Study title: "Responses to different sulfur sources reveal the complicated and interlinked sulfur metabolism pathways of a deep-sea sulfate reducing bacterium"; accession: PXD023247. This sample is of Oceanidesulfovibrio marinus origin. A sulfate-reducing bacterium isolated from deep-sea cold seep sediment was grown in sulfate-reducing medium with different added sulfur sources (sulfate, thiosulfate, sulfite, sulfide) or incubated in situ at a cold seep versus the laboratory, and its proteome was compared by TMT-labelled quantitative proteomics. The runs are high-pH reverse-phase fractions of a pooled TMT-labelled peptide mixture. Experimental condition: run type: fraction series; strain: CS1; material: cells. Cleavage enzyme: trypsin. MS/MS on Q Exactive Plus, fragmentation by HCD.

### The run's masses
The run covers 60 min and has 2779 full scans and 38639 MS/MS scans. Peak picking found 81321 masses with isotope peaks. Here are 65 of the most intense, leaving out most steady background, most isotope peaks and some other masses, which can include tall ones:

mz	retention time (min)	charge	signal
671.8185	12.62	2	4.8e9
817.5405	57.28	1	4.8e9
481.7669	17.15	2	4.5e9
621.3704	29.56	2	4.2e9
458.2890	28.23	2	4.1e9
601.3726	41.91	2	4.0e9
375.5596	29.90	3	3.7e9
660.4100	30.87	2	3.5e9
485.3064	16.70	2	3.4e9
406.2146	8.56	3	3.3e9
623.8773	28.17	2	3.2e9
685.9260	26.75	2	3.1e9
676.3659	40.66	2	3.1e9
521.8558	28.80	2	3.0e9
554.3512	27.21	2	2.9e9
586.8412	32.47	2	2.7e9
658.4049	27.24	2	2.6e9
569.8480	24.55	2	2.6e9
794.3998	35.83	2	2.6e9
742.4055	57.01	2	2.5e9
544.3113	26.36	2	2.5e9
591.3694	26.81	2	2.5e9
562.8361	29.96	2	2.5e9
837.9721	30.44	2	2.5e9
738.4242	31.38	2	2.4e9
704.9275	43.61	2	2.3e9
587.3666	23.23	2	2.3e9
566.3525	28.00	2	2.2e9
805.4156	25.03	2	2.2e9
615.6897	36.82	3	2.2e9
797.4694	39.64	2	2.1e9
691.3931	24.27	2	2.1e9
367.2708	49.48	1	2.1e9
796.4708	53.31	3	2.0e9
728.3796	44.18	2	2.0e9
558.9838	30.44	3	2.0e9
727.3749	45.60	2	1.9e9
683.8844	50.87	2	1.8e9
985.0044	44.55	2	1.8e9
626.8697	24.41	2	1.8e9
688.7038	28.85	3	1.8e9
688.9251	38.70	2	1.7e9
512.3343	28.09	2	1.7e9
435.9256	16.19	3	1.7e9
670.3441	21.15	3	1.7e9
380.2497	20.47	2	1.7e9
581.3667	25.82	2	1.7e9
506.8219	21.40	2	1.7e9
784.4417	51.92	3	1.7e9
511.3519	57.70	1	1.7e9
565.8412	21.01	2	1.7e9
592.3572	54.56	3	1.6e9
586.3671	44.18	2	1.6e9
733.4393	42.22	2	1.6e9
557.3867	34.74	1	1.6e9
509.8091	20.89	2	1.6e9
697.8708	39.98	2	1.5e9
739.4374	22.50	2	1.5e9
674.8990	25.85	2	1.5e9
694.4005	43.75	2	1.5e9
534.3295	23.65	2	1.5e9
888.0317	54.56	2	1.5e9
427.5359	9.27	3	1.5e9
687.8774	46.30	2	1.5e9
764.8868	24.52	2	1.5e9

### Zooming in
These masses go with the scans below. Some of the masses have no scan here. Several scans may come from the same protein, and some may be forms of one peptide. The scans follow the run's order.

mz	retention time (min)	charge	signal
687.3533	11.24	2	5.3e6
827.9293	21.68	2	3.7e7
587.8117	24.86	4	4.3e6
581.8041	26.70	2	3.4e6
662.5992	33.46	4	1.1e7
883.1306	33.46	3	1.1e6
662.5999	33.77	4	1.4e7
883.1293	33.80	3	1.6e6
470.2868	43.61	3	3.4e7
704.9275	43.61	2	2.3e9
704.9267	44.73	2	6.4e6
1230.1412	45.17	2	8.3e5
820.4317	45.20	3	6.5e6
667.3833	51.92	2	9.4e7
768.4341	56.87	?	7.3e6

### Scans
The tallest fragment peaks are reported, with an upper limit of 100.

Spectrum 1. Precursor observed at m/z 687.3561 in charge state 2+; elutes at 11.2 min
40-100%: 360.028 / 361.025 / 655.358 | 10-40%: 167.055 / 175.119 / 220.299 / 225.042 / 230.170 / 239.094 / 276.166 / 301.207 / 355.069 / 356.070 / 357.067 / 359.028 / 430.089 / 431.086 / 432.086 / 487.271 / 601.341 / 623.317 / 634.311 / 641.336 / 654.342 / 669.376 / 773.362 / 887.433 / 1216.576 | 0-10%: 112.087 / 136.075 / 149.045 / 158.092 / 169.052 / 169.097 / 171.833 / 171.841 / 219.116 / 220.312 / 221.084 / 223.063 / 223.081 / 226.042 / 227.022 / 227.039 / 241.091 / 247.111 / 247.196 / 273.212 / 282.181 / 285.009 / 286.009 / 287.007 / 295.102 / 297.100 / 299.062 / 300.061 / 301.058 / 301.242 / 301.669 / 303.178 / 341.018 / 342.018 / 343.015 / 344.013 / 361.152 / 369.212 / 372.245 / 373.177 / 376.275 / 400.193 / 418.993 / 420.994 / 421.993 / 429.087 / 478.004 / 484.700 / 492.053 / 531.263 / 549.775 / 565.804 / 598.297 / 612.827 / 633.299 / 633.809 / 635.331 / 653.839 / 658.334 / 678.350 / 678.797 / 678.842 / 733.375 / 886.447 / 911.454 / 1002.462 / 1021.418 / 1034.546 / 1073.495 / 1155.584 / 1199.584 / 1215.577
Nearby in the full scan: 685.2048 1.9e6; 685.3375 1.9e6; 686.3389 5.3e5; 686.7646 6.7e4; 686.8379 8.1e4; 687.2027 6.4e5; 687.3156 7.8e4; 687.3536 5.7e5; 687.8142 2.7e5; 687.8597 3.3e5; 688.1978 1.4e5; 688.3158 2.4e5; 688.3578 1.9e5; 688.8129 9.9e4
Suggested sequence: [TMT6plex]-AADGNDIANGAR
Match probability: 99%
Next best: none in contention
Source protein: Branched-chain amino acid ABC transporter substrate-binding protein (DQK91_04950, A0A6P1ZNW6)
Annotated peaks: [(175.119, "y1"), (487.271, "b3"), (773.362, "b6"), (601.341, "y6"), (230.170, "whole tag"), (887.433, "y9"), (301.207, "b1"), (678.350, "prec-H2O 2+"), (678.842, "prec-NH3 2+"), (158.092, "y1-NH3"), (372.245, "b2"), (1073.495, "y11"), (273.212, "a1"), (886.447, "b7"), (1199.584, "b11"), (400.193, "y4-NH3"), (303.178, "y3"), (112.087, "R-NH3 immonium"), (1002.462, "y10"), (658.334, "b5")]

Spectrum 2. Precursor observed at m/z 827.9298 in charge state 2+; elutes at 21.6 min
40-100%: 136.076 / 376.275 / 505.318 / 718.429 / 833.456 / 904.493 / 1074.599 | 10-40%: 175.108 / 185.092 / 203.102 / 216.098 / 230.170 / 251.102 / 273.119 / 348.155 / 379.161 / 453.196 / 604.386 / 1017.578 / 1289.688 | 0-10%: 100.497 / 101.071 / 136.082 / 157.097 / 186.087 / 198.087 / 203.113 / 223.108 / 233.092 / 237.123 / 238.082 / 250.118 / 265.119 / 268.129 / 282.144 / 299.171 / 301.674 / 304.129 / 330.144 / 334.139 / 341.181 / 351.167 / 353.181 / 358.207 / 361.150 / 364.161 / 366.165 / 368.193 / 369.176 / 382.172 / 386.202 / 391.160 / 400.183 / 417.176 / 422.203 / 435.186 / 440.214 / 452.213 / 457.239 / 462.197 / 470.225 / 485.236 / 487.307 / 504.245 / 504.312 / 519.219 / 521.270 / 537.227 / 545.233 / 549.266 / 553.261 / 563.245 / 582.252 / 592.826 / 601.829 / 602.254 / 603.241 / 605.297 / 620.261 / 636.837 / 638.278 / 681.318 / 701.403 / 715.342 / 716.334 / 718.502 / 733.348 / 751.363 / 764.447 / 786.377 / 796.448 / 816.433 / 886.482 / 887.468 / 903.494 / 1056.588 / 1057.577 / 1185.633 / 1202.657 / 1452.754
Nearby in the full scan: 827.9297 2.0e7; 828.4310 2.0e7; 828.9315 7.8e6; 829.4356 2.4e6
Suggested sequence: TTYSQGLADNVEK[TMT6plex]
Match probability: 99%
Next best: none in contention
Source protein: Branched-chain amino acid ABC transporter substrate-binding protein (DQK91_04950, A0A6P1ZNW6)
Annotated peaks: [(904.493, "y6"), (136.076, "Y immonium"), (505.318, "y2"), (1074.599, "y8"), (833.456, "y5"), (376.275, "y1"), (718.429, "y4"), (348.155, "b3-H2O"), (203.102, "b2"), (604.386, "y3"), (1017.578, "y7"), (185.092, "b2-H2O"), (251.102, "internal YS"), (273.119, "internal SQG"), (230.170, "whole tag"), (175.108, "a2"), (216.098, "internal SQ"), (1289.688, "y10"), (379.161, "internal YSQ"), (453.196, "b4"), (435.186, "b4-H2O"), (1202.657, "y9"), (361.150, "internal YSQ-H2O"), (101.071, "Q immonium"), (366.165, "b3"), (1185.633, "y9-NH3"), (592.826, "y9-H2O 2+"), (620.261, "b6-H2O"), (237.123, "internal TY-CO"), (299.171, "internal QGL"), (265.119, "internal TY"), (638.278, "b6"), (223.108, "internal YS-CO"), (1057.577, "y8-NH3"), (386.202, "internal SQGL"), (563.245, "b5-H2O"), (487.307, "y2-H2O"), (733.348, "b7-H2O"), (701.403, "y4-NH3"), (233.092, "internal YS-H2O"), (816.433, "y5-NH3"), (601.829, "y9 2+"), (886.482, "y6-H2O"), (186.087, "internal QG"), (400.183, "internal ADNV"), (198.087, "internal SQ-H2O"), (887.468, "y6-NH3"), (1056.588, "y8-H2O"), (751.363, "b7"), (1452.754, "y11"), (636.837, "y10-NH3 2+")]

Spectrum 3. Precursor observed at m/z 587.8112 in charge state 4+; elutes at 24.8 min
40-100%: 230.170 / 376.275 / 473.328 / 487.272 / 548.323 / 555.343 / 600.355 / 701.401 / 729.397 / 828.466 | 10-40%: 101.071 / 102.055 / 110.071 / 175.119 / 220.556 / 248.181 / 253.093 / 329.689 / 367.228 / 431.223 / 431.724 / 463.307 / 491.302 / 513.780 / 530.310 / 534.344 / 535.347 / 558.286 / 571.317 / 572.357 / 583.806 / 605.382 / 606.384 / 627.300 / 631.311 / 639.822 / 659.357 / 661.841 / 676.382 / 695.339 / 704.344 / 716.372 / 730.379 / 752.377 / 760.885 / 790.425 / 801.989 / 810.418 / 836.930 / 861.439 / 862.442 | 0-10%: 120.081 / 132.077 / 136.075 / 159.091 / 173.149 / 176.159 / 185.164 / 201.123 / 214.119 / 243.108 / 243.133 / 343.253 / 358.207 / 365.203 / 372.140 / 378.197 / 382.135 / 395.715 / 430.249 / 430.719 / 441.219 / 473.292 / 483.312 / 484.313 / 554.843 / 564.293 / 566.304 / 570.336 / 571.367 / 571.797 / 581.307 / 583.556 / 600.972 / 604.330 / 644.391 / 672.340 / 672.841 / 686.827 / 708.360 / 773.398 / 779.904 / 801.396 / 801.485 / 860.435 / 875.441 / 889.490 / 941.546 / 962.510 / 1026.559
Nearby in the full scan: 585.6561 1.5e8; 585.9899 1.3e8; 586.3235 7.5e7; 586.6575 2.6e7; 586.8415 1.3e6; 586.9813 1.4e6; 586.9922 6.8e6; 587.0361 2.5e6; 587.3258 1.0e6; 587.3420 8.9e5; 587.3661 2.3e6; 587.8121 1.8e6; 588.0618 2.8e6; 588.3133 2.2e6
Suggested sequence: [TMT6plex]-EAGIEVIEHDHVNQGDK[TMT6plex]
Match probability: 99%
Next best: none in contention
Source protein: Branched-chain amino acid ABC transporter substrate-binding protein (DQK91_04950, A0A6P1ZNW6)
Annotated peaks: [(729.397, "b5"), (376.275, "y1"), (548.323, "y3"), (701.401, "a5"), (600.355, "b4"), (230.170, "whole tag"), (487.272, "b3"), (828.466, "b6"), (730.379, "b11 2+"), (102.055, "E immonium"), (661.841, "b10 2+"), (110.071, "H immonium"), (704.344, "y10 2+"), (760.885, "y11 2+"), (639.822, "y9 2+"), (790.425, "y5"), (491.302, "y2"), (676.382, "y4"), (101.071, "Q immonium"), (695.339, "y10-H2O 2+"), (253.093, "internal HD"), (583.806, "prec-NH3 4+ M+1"), (513.780, "y7 2+"), (329.689, "y4-H2O 2+"), (752.377, "y11-NH3 2+"), (558.286, "b13 3+"), (572.357, "a4"), (836.930, "b13 2+"), (810.418, "y12 2+"), (659.357, "y4-NH3"), (530.310, "y3-H2O"), (631.311, "y9-NH3 2+"), (473.292, "y2-H2O"), (779.904, "b12 2+"), (583.556, "prec-NH3 4+"), (600.972, "b14 3+"), (214.119, "internal VN"), (773.398, "y5-NH3"), (1026.559, "y7"), (889.490, "y6"), (243.108, "internal NQ"), (941.546, "b7"), (382.135, "internal EHD"), (243.133, "internal IE"), (430.249, "b2"), (395.715, "y5 2+"), (604.330, "b9 2+")]

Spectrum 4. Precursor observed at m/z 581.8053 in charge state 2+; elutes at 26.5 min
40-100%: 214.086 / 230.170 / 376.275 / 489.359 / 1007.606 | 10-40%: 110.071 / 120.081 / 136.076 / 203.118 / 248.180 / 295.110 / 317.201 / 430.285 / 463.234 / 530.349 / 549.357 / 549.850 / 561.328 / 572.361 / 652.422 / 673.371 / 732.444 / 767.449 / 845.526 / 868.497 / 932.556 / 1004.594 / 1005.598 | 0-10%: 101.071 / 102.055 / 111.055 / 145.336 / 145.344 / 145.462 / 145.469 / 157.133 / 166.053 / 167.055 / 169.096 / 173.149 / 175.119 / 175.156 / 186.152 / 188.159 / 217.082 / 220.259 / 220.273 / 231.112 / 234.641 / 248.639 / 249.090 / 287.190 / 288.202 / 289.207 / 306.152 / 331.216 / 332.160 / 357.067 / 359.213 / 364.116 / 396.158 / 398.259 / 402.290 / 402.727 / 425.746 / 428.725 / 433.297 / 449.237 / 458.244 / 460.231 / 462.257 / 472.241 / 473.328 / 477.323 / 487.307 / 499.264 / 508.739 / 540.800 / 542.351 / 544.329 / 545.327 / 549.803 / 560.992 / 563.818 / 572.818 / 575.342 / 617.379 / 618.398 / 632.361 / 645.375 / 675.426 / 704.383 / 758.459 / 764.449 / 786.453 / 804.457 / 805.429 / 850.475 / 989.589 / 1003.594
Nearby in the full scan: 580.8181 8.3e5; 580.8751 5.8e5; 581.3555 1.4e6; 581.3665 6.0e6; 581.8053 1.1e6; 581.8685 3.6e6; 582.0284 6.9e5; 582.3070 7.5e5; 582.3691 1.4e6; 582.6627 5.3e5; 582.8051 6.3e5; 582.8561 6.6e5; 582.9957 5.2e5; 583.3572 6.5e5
Suggested sequence: FM[Oxidation]TDYLK[TMT6plex]
Match probability: 99%
Next best: none in contention
Source protein: Branched-chain amino acid ABC transporter substrate-binding protein (DQK91_04950, A0A6P1ZNW6)
Annotated peaks: [(230.170, "whole tag"), (376.275, "y1"), (489.359, "y2"), (120.081, "F immonium"), (868.497, "y5"), (295.110, "b2"), (652.422, "y3"), (767.449, "y4"), (136.076, "Y immonium"), (231.112, "b2-CH4SO"), (332.160, "b3-CH4SO"), (499.264, "y6-H2O 2+"), (549.803, "prec-CH4SO 2+"), (425.746, "y5-H2O 2+"), (364.116, "internal M[Oxidation]TD"), (396.158, "b3")]

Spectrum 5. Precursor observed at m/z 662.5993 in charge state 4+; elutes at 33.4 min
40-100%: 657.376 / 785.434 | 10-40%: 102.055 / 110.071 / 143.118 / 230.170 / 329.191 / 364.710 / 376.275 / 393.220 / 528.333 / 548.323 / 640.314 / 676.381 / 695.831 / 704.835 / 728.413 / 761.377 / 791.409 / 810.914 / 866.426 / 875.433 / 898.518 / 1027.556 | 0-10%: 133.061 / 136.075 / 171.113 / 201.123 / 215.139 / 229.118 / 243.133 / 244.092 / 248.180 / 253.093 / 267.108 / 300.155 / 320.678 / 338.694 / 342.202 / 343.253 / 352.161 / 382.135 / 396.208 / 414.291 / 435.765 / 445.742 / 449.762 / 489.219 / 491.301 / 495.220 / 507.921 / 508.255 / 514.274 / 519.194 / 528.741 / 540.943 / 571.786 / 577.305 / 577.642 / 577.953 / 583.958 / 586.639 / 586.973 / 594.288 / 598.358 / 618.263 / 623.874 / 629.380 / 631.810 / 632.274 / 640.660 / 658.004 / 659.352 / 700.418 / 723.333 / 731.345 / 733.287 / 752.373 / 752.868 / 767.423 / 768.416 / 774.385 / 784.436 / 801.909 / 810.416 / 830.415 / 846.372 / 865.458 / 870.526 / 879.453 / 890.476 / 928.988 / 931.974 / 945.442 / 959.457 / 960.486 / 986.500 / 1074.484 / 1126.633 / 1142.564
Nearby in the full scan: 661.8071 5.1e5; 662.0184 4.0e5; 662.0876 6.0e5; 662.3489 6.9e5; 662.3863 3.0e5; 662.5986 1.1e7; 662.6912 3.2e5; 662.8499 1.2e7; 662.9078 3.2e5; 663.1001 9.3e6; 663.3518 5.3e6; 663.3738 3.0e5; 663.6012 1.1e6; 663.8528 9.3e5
Against scan 3, the neutral mass is about 299.15 Da heavier. Recurring here: scan 3's y1, y2, y3 and y4. Moved by the same mass, divided by the ion's charge: scan 3's b13 2+ to 986.500 (b16 2+ here), b13 3+ to 658.004 (b16 3+ here).
Suggested sequence: [TMT6plex]-LANEAGIEVIEHDHVN[Deamidated]QGDK[TMT6plex]
Match probability: 99%
Next best: none in contention
Source protein: Branched-chain amino acid ABC transporter substrate-binding protein (DQK91_04950, A0A6P1ZNW6)
Annotated peaks: [(785.434, "b6"), (657.376, "b4"), (791.409, "y5"), (676.381, "y4"), (548.323, "y3"), (761.377, "y11 2+"), (376.275, "y1"), (875.433, "y13 2+"), (1027.556, "b8"), (728.413, "b5"), (640.314, "y9 2+"), (528.333, "b3"), (102.055, "E immonium"), (704.835, "y10 2+"), (898.518, "b7"), (866.426, "y13-H2O 2+"), (143.118, "internal GI-CO"), (230.170, "whole tag"), (110.071, "H immonium"), (695.831, "y10-H2O 2+"), (960.486, "y15 2+"), (514.274, "y7 2+"), (879.453, "b14 2+"), (890.476, "y6"), (243.133, "internal IE"), (253.093, "internal HD"), (343.253, "b1"), (171.113, "internal GI"), (658.004, "b16 3+"), (659.352, "y4-NH3"), (300.155, "internal GIE"), (571.786, "y8 2+"), (414.291, "b2"), (244.092, "internal NE"), (491.301, "y2"), (445.742, "y6 2+"), (931.974, "y14 2+"), (540.943, "y12 3+"), (201.123, "internal EV-CO"), (1126.633, "b9"), (229.118, "internal EV"), (752.868, "y11-NH3 2+"), (382.135, "internal EHD"), (586.973, "b14 3+ M+1"), (583.958, "y13 3+"), (215.139, "internal IE-CO"), (508.255, "y11 3+ M+1"), (629.380, "a4"), (640.660, "y15 3+"), (495.220, "internal IEHD"), (396.208, "y5 2+"), (1142.564, "y8"), (342.202, "internal IEV"), (870.526, "a7"), (507.921, "y11 3+"), (767.423, "b6-H2O"), (774.385, "y5-NH3"), (519.194, "internal EHDH"), (752.373, "y11-H2O 2+"), (586.639, "b14 3+"), (986.500, "b16 2+"), (352.161, "internal DHV"), (267.108, "internal EH"), (700.418, "a5"), (489.219, "internal HDHV"), (338.694, "y4 2+"), (928.988, "b15 2+")]

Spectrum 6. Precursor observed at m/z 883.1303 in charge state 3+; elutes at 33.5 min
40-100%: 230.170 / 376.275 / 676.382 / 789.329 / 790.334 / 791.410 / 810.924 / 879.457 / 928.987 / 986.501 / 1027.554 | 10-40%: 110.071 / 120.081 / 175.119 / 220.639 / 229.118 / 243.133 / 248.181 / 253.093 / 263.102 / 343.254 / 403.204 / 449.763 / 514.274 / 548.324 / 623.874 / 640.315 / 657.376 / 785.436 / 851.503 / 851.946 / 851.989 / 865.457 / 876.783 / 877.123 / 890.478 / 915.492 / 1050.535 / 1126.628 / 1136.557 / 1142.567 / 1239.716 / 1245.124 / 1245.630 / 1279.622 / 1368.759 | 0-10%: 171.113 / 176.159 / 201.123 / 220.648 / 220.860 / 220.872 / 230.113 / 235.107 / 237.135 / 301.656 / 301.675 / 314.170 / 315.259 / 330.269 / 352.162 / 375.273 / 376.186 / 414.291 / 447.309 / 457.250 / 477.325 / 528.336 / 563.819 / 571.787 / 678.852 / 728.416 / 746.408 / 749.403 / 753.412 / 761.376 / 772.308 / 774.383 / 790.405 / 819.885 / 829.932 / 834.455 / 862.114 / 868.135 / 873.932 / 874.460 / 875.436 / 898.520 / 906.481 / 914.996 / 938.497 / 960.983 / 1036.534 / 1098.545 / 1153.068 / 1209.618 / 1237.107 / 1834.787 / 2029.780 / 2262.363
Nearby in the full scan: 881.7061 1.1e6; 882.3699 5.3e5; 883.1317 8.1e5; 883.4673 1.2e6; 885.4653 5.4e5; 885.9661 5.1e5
Same neutral mass as scan 5, at another charge and at about the same time. Shared peaks include that scan's y5, y6, y7 2+, y8, y8 2+, y9 2+, y11 2+ and y13 2+.
Suggested sequence: [TMT6plex]-LANEAGIEVIEHDHVN[Deamidated]QGDK[TMT6plex]
Match probability: 99%
Next best: none in contention
Source protein: Branched-chain amino acid ABC transporter substrate-binding protein (DQK91_04950, A0A6P1ZNW6)
Annotated peaks: [(791.410, "y5"), (376.275, "y1"), (676.382, "y4"), (810.924, "b13 2+"), (230.170, "whole tag"), (986.501, "b16 2+"), (879.457, "b14 2+"), (1027.554, "b8"), (928.987, "b15 2+"), (877.123, "prec-H2O 3+"), (110.071, "H immonium"), (890.478, "y6"), (1368.759, "b11"), (640.315, "y9 2+"), (514.274, "y7 2+"), (343.254, "b1"), (548.324, "y3"), (1142.567, "y8"), (785.436, "b6"), (1126.628, "b9"), (1136.557, "b19 2+"), (1239.716, "b10"), (1279.622, "y9"), (657.376, "b4"), (253.093, "internal HD"), (1050.535, "b17 2+"), (229.118, "internal EV"), (243.133, "internal IE"), (315.259, "a1"), (753.412, "b12 2+"), (201.123, "internal EV-CO"), (237.135, "internal HV"), (414.291, "b2"), (728.416, "b5"), (898.520, "b7"), (761.376, "y11 2+"), (528.336, "b3"), (171.113, "internal GI"), (875.436, "y13 2+"), (774.383, "y5-NH3"), (352.162, "internal DHV"), (1153.068, "y19 2+"), (571.787, "y8 2+")]

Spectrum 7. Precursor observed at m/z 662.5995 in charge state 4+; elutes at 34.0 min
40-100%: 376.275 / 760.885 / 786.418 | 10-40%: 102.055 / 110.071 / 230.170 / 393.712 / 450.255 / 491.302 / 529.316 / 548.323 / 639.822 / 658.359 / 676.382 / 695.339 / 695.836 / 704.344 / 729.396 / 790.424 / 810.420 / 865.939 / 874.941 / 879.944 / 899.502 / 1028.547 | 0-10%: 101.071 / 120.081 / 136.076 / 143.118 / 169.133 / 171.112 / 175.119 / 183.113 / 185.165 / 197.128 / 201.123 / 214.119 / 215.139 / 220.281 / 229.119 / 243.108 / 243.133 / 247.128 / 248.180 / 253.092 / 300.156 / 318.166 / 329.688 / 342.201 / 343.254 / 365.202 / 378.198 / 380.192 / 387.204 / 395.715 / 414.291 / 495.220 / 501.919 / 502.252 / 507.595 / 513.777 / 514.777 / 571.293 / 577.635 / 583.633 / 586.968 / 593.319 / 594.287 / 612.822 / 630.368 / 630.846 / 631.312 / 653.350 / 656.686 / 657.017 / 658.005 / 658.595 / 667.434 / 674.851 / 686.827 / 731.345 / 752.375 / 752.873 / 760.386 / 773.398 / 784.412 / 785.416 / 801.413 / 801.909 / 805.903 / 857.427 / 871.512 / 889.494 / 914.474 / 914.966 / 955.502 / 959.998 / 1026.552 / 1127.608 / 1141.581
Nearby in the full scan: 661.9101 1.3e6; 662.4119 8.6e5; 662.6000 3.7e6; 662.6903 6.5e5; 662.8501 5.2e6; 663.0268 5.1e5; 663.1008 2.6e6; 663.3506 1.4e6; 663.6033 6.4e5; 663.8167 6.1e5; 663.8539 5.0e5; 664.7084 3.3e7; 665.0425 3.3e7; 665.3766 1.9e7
The same neutral mass as scan 6, at another charge and at about the same time. A modification may sit on another residue here, which would move the fragments between the two sites. Recurring here: scan 6's b1, b2, y1, y3 and y4.
Suggested sequence: [TMT6plex]-LAN[Deamidated]EAGIEVIEHDHVNQGDK[TMT6plex]
Match probability: 99%
Next best: none in contention
Source protein: Branched-chain amino acid ABC transporter substrate-binding protein (DQK91_04950, A0A6P1ZNW6)
Annotated peaks: [(786.418, "b6"), (760.885, "y11 2+"), (376.275, "y1"), (548.323, "y3"), (658.359, "b4"), (810.420, "y12 2+"), (639.822, "y9 2+"), (1028.547, "b8"), (874.941, "y13 2+"), (790.424, "y5"), (230.170, "whole tag"), (704.344, "y10 2+"), (729.396, "b5"), (865.939, "y13-H2O 2+"), (529.316, "b3"), (899.502, "b7"), (102.055, "E immonium"), (695.836, "y10-NH3 2+"), (676.382, "y4"), (110.071, "H immonium"), (491.302, "y2"), (695.339, "y10-H2O 2+"), (879.944, "b14 2+"), (143.118, "internal GI-CO"), (889.494, "y6"), (801.909, "y12-NH3 2+"), (1127.608, "b9"), (253.092, "internal HD"), (1026.552, "y7"), (513.777, "y7 2+"), (329.688, "y4-H2O 2+"), (243.133, "internal IE"), (571.293, "y8 2+"), (658.005, "b16 3+"), (171.112, "internal GI"), (752.873, "y11-NH3 2+ M+1"), (201.123, "internal EV-CO"), (507.595, "y11 3+"), (752.375, "y11-NH3 2+"), (871.512, "a7"), (414.291, "b2"), (229.119, "internal EV"), (343.254, "b1"), (801.413, "y12-H2O 2+"), (631.312, "y9-NH3 2+"), (243.108, "internal NQ"), (773.398, "y5-NH3"), (300.156, "internal GIE"), (1141.581, "y8"), (101.071, "Q immonium"), (387.204, "y5-NH3 2+"), (959.998, "y15 2+"), (342.201, "internal IEV"), (215.139, "internal IE-CO"), (583.633, "y13 3+"), (586.968, "b14 3+"), (395.715, "y5 2+"), (214.119, "internal VN"), (630.368, "a4"), (495.220, "internal IEHD"), (380.192, "internal IEH")]

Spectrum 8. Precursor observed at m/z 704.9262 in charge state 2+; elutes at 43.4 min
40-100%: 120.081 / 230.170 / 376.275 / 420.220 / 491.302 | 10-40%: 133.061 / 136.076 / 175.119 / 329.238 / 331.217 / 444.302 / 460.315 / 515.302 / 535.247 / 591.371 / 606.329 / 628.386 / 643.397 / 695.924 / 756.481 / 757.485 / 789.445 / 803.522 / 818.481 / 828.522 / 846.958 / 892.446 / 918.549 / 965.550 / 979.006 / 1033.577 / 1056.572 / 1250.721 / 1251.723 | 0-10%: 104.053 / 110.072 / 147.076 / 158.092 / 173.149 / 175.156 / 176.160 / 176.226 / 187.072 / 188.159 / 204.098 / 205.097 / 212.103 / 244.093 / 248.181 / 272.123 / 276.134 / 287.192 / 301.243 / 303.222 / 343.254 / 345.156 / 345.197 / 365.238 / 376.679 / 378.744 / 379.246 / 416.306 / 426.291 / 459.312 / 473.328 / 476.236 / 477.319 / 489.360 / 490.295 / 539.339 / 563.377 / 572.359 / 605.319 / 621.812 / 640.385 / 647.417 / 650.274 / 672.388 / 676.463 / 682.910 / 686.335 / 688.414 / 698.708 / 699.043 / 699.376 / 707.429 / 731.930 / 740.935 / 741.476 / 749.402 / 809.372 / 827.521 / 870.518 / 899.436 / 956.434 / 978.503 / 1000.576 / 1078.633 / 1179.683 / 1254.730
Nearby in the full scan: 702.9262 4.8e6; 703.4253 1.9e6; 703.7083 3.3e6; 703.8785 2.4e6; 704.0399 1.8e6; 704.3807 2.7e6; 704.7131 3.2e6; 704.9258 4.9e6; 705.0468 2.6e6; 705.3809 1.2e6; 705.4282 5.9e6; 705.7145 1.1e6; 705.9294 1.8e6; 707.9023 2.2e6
Suggested sequence: [TMT6plex]-TIFIVDDK[TMT6plex]
Match probability: 99%
Next best: none in contention
Source protein: Branched-chain amino acid ABC transporter substrate-binding protein (DQK91_04950, A0A6P1ZNW6)
Annotated peaks: [(376.275, "y1"), (230.170, "whole tag"), (491.302, "y2"), (120.081, "F immonium"), (331.217, "b1"), (591.371, "b3"), (444.302, "b2"), (606.329, "y3"), (918.549, "b6"), (965.550, "y6"), (803.522, "b5"), (1033.577, "b7"), (818.481, "y5"), (695.924, "prec-H2O 2+"), (1078.633, "y7"), (416.306, "a2"), (303.222, "a1"), (563.377, "a3"), (426.291, "b2-H2O")]

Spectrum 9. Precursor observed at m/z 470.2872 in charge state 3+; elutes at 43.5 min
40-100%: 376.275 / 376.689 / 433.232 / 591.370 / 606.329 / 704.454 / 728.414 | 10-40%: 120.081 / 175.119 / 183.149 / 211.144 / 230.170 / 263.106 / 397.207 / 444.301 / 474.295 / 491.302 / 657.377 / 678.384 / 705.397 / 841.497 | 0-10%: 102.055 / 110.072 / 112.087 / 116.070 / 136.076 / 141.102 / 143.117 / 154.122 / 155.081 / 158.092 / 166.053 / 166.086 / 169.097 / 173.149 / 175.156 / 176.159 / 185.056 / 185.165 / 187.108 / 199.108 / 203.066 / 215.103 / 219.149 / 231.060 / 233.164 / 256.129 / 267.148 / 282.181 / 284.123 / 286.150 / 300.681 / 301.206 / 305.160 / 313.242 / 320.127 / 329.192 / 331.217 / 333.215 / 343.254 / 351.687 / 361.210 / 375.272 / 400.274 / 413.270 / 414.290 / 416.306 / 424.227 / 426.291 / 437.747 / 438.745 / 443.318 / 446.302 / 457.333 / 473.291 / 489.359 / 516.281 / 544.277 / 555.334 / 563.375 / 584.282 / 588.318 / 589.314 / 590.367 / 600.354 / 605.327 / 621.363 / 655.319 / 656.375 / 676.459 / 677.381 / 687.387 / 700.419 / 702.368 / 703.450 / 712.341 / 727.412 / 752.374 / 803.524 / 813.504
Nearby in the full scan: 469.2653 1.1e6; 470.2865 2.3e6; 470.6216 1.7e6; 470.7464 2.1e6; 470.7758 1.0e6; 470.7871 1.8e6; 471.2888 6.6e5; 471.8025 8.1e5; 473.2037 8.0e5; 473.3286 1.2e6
Same neutral mass as scan 8, in a different charge state and at about the same time. The peaks in common include scan 8's b1, b2, b3, b5, y1, y2 and y3.
Suggested sequence: [TMT6plex]-TIFIVDDK[TMT6plex]
Match probability: 99%
Next best: none in contention
Source protein: Branched-chain amino acid ABC transporter substrate-binding protein (DQK91_04950, A0A6P1ZNW6)
Annotated peaks: [(591.370, "b3"), (606.329, "y3"), (376.275, "y1"), (704.454, "b4"), (120.081, "F immonium"), (491.302, "y2"), (444.301, "b2"), (230.170, "whole tag"), (705.397, "y4"), (563.375, "a3"), (331.217, "b1"), (676.459, "a4"), (215.103, "internal VD"), (187.108, "internal VD-CO"), (588.318, "y3-H2O"), (416.306, "a2"), (203.066, "internal DD-CO"), (687.387, "y4-H2O"), (231.060, "internal DD"), (473.291, "y2-H2O"), (426.291, "b2-H2O"), (803.524, "b5")]

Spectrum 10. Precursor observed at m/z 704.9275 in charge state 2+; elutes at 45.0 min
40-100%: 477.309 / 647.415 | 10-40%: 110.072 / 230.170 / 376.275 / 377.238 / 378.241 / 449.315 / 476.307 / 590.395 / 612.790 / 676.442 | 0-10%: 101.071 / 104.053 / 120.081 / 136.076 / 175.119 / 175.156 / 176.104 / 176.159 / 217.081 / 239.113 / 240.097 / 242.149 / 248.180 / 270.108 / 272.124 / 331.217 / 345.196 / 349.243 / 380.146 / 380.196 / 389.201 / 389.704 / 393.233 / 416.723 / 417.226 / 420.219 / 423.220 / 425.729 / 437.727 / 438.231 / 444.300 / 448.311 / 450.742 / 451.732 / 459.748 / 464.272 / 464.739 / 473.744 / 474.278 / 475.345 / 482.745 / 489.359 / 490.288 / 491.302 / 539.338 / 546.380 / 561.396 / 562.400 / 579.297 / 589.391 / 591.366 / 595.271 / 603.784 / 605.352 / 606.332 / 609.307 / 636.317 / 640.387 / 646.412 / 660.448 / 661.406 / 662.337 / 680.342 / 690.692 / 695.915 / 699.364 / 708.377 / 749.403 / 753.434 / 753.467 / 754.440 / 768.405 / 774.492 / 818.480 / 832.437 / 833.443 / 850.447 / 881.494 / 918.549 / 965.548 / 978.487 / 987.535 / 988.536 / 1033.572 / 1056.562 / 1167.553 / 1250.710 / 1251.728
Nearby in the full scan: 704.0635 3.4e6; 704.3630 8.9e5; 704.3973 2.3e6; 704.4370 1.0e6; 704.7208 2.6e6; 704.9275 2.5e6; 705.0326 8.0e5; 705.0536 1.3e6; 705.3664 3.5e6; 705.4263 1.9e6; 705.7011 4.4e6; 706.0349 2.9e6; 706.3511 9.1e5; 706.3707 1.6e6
The same neutral mass as scan 9, in a different charge state. The peaks in common include that scan's b1, b2, b3, y1, y2 and y3.
Suggested sequence: [TMT6plex]-TIFIVDDK[TMT6plex]
Match probability: 90%
Next best: none in contention
Source protein: Branched-chain amino acid ABC transporter substrate-binding protein (DQK91_04950, A0A6P1ZNW6)
Annotated peaks: [(230.170, "whole tag"), (376.275, "y1"), (591.366, "b3"), (120.081, "F immonium"), (491.302, "y2"), (331.217, "b1"), (474.278, "y2-NH3"), (444.300, "b2"), (1033.572, "b7"), (918.549, "b6"), (606.332, "y3"), (695.915, "prec-H2O 2+"), (818.480, "y5"), (965.548, "y6")]

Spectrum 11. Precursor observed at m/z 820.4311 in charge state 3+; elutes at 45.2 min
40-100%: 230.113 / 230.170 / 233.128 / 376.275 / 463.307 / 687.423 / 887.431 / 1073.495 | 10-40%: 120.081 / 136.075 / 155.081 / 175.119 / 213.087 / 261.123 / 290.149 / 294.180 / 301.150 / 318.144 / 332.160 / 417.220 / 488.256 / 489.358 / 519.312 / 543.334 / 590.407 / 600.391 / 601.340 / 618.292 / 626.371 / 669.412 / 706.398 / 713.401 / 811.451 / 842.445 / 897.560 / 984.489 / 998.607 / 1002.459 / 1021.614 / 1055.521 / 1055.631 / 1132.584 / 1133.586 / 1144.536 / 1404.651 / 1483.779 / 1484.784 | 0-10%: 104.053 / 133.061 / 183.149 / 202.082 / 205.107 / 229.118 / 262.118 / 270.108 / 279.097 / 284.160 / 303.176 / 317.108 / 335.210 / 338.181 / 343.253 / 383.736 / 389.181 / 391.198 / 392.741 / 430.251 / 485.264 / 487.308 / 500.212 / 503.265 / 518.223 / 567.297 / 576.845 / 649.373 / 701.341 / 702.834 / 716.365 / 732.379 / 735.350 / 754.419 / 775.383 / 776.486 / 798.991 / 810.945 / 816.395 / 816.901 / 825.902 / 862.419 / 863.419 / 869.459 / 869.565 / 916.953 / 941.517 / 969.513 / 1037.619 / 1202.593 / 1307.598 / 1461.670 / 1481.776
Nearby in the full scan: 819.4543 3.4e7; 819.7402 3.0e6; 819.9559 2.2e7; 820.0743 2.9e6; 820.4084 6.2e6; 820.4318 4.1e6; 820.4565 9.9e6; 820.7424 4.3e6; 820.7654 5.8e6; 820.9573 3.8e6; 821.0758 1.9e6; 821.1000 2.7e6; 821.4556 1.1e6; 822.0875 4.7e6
Relative to scan 1, the neutral mass is about 1085.57 Da heavier. Recurring here: scan 1's y1, y3, y6, y9, y10 and y11.
Suggested sequence: [TMT6plex]-IGSLSPLTGPYAADGNDIANGAR
Match probability: 99%
Next best: none in contention
Source protein: Branched-chain amino acid ABC transporter substrate-binding protein (DQK91_04950, A0A6P1ZNW6)
Annotated peaks: [(687.423, "b5"), (1073.495, "y11"), (887.431, "y9"), (230.170, "whole tag"), (1002.459, "y10"), (136.075, "Y immonium"), (897.560, "b7"), (1055.631, "b9"), (669.412, "b5-H2O"), (998.607, "b8"), (488.256, "y5"), (1144.536, "y12"), (601.340, "y6"), (175.119, "y1"), (600.391, "b4"), (332.160, "internal PYA"), (417.220, "y4"), (318.144, "internal GPY"), (1404.651, "y14"), (389.181, "internal GPYA"), (303.176, "y3"), (1307.598, "y13"), (702.834, "y14 2+"), (343.253, "b1"), (518.223, "internal PYAAD"), (487.308, "b3"), (1037.619, "b9-H2O"), (716.365, "y7"), (1461.670, "y15"), (869.565, "a7")]

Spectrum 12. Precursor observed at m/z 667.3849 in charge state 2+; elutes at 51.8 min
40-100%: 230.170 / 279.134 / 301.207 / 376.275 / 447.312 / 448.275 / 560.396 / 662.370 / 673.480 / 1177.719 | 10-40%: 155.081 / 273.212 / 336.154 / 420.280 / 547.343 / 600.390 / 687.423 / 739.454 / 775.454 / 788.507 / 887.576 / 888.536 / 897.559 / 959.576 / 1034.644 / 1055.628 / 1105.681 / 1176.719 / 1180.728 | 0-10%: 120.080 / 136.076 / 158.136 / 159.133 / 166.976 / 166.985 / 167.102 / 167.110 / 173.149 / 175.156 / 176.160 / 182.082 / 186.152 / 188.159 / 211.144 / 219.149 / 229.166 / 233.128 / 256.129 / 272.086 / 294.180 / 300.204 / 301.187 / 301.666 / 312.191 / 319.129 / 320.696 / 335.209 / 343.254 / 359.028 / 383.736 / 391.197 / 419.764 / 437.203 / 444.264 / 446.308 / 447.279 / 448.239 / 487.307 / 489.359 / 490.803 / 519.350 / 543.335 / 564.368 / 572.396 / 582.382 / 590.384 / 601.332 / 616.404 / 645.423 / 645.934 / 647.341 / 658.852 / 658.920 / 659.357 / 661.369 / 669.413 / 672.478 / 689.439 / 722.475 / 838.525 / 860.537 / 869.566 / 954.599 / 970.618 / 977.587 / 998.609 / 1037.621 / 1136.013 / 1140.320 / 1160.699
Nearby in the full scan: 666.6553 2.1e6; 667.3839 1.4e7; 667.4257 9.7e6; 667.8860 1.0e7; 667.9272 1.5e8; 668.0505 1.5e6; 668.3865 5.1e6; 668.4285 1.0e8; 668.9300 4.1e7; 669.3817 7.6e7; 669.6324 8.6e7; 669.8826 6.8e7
Against scan 11, this peptide measures about 1125.52 Da lighter. The peaks in common include that scan's b1, b3, b4, b5, b7, b8 and b9. Moved by the same mass: that scan's y13 to 182.082 (y1 here), y14 to 279.134 (y2 here), y15 to 336.154 (y3 here).
Suggested sequence: [TMT6plex]-IGSLSPLTGPY
Match probability: 99%
Next best: none in contention
Source protein: Branched-chain amino acid ABC transporter substrate-binding protein (DQK91_04950, A0A6P1ZNW6)
Annotated peaks: [(230.170, "whole tag"), (279.134, "y2"), (687.423, "b5"), (336.154, "y3"), (897.559, "b7"), (600.390, "b4"), (1055.628, "b9"), (998.609, "b8"), (487.307, "b3"), (343.254, "b1"), (669.413, "b5-H2O"), (869.566, "a7"), (437.203, "y4"), (582.382, "b4-H2O"), (572.396, "a4"), (1037.621, "b9-H2O"), (970.618, "a8"), (182.082, "y1"), (136.076, "Y immonium"), (647.341, "y6")]

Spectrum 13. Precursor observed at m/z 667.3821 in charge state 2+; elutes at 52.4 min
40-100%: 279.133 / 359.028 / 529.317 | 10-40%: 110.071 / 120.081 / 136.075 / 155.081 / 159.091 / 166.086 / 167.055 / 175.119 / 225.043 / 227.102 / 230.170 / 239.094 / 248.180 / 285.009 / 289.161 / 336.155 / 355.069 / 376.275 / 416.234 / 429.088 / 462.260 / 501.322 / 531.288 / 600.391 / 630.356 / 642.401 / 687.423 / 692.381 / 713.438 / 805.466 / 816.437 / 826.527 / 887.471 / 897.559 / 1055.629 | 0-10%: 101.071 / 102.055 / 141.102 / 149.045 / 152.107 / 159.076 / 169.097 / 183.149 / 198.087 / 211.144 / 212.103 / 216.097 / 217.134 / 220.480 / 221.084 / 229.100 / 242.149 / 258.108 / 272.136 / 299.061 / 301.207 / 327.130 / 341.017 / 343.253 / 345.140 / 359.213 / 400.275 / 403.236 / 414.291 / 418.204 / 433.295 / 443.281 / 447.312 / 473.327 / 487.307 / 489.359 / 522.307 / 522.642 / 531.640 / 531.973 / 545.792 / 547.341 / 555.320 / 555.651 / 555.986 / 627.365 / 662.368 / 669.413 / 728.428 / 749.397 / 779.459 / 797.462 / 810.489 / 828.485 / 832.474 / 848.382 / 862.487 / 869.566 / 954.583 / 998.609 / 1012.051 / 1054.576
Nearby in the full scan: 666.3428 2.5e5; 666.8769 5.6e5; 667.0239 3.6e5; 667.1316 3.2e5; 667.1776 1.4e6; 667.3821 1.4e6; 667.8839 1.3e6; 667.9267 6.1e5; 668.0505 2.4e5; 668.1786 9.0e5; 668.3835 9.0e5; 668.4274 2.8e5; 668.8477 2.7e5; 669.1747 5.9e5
The same precursor as scan 12. Shared peaks include that scan's b3, b4, b5, b7, b8, b9, y2 and y3.
Suggested sequence: [TMT6plex]-IGSLSPLTGPY
Match probability: 99%
Next best: none in contention
Source protein: Branched-chain amino acid ABC transporter substrate-binding protein (DQK91_04950, A0A6P1ZNW6)
Annotated peaks: [(279.133, "y2"), (687.423, "b5"), (230.170, "whole tag"), (336.155, "y3"), (136.075, "Y immonium"), (897.559, "b7"), (600.391, "b4"), (1055.629, "b9"), (669.413, "b5-H2O"), (998.609, "b8"), (869.566, "a7"), (343.253, "b1"), (400.275, "b2"), (487.307, "b3")]

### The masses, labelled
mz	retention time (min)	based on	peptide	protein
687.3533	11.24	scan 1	[TMT6plex]-AADGNDIANGAR	Branched-chain amino acid ABC transporter substrate-binding protein (A0A6P1ZNW6)
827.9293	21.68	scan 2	TTYSQGLADNVEK[TMT6plex]	Branched-chain amino acid ABC transporter substrate-binding protein (A0A6P1ZNW6)
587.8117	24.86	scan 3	[TMT6plex]-EAGIEVIEHDHVNQGDK[TMT6plex]	Branched-chain amino acid ABC transporter substrate-binding protein (A0A6P1ZNW6)
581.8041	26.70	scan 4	FM[Oxidation]TDYLK[TMT6plex]	Branched-chain amino acid ABC transporter substrate-binding protein (A0A6P1ZNW6)
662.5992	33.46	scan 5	[TMT6plex]-LANEAGIEVIEHDHVN[Deamidated]QGDK[TMT6plex]	Branched-chain amino acid ABC transporter substrate-binding protein (A0A6P1ZNW6)
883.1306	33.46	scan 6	[TMT6plex]-LANEAGIEVIEHDHVN[Deamidated]QGDK[TMT6plex]	Branched-chain amino acid ABC transporter substrate-binding protein (A0A6P1ZNW6)
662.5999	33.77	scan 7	[TMT6plex]-LAN[Deamidated]EAGIEVIEHDHVNQGDK[TMT6plex]	Branched-chain amino acid ABC transporter substrate-binding protein (A0A6P1ZNW6)
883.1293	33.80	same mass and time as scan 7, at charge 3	[TMT6plex]-LAN[Deamidated]EAGIEVIEHDHVNQGDK[TMT6plex]	Branched-chain amino acid ABC transporter substrate-binding protein (A0A6P1ZNW6)
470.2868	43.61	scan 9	[TMT6plex]-TIFIVDDK[TMT6plex]	Branched-chain amino acid ABC transporter substrate-binding protein (A0A6P1ZNW6)
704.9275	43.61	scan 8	[TMT6plex]-TIFIVDDK[TMT6plex]	Branched-chain amino acid ABC transporter substrate-binding protein (A0A6P1ZNW6)
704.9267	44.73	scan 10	[TMT6plex]-TIFIVDDK[TMT6plex]	Branched-chain amino acid ABC transporter substrate-binding protein (A0A6P1ZNW6)
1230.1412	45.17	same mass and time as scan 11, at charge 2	[TMT6plex]-IGSLSPLTGPYAADGNDIANGAR	Branched-chain amino acid ABC transporter substrate-binding protein (A0A6P1ZNW6)
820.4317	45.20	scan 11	[TMT6plex]-IGSLSPLTGPYAADGNDIANGAR	Branched-chain amino acid ABC transporter substrate-binding protein (A0A6P1ZNW6)
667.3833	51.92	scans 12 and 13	[TMT6plex]-IGSLSPLTGPY	Branched-chain amino acid ABC transporter substrate-binding protein (A0A6P1ZNW6)
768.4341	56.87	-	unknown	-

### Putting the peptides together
- Scans 1, 2, 3, 4, 5, 6, 7, 8, 9, 10, 11, 12 and 13: 8 peptides of Branched-chain amino acid ABC transporter substrate-binding protein (DQK91_04950, A0A6P1ZNW6). These scans cover residues 30-52, 157-163 and 166-206 of its 377 residues.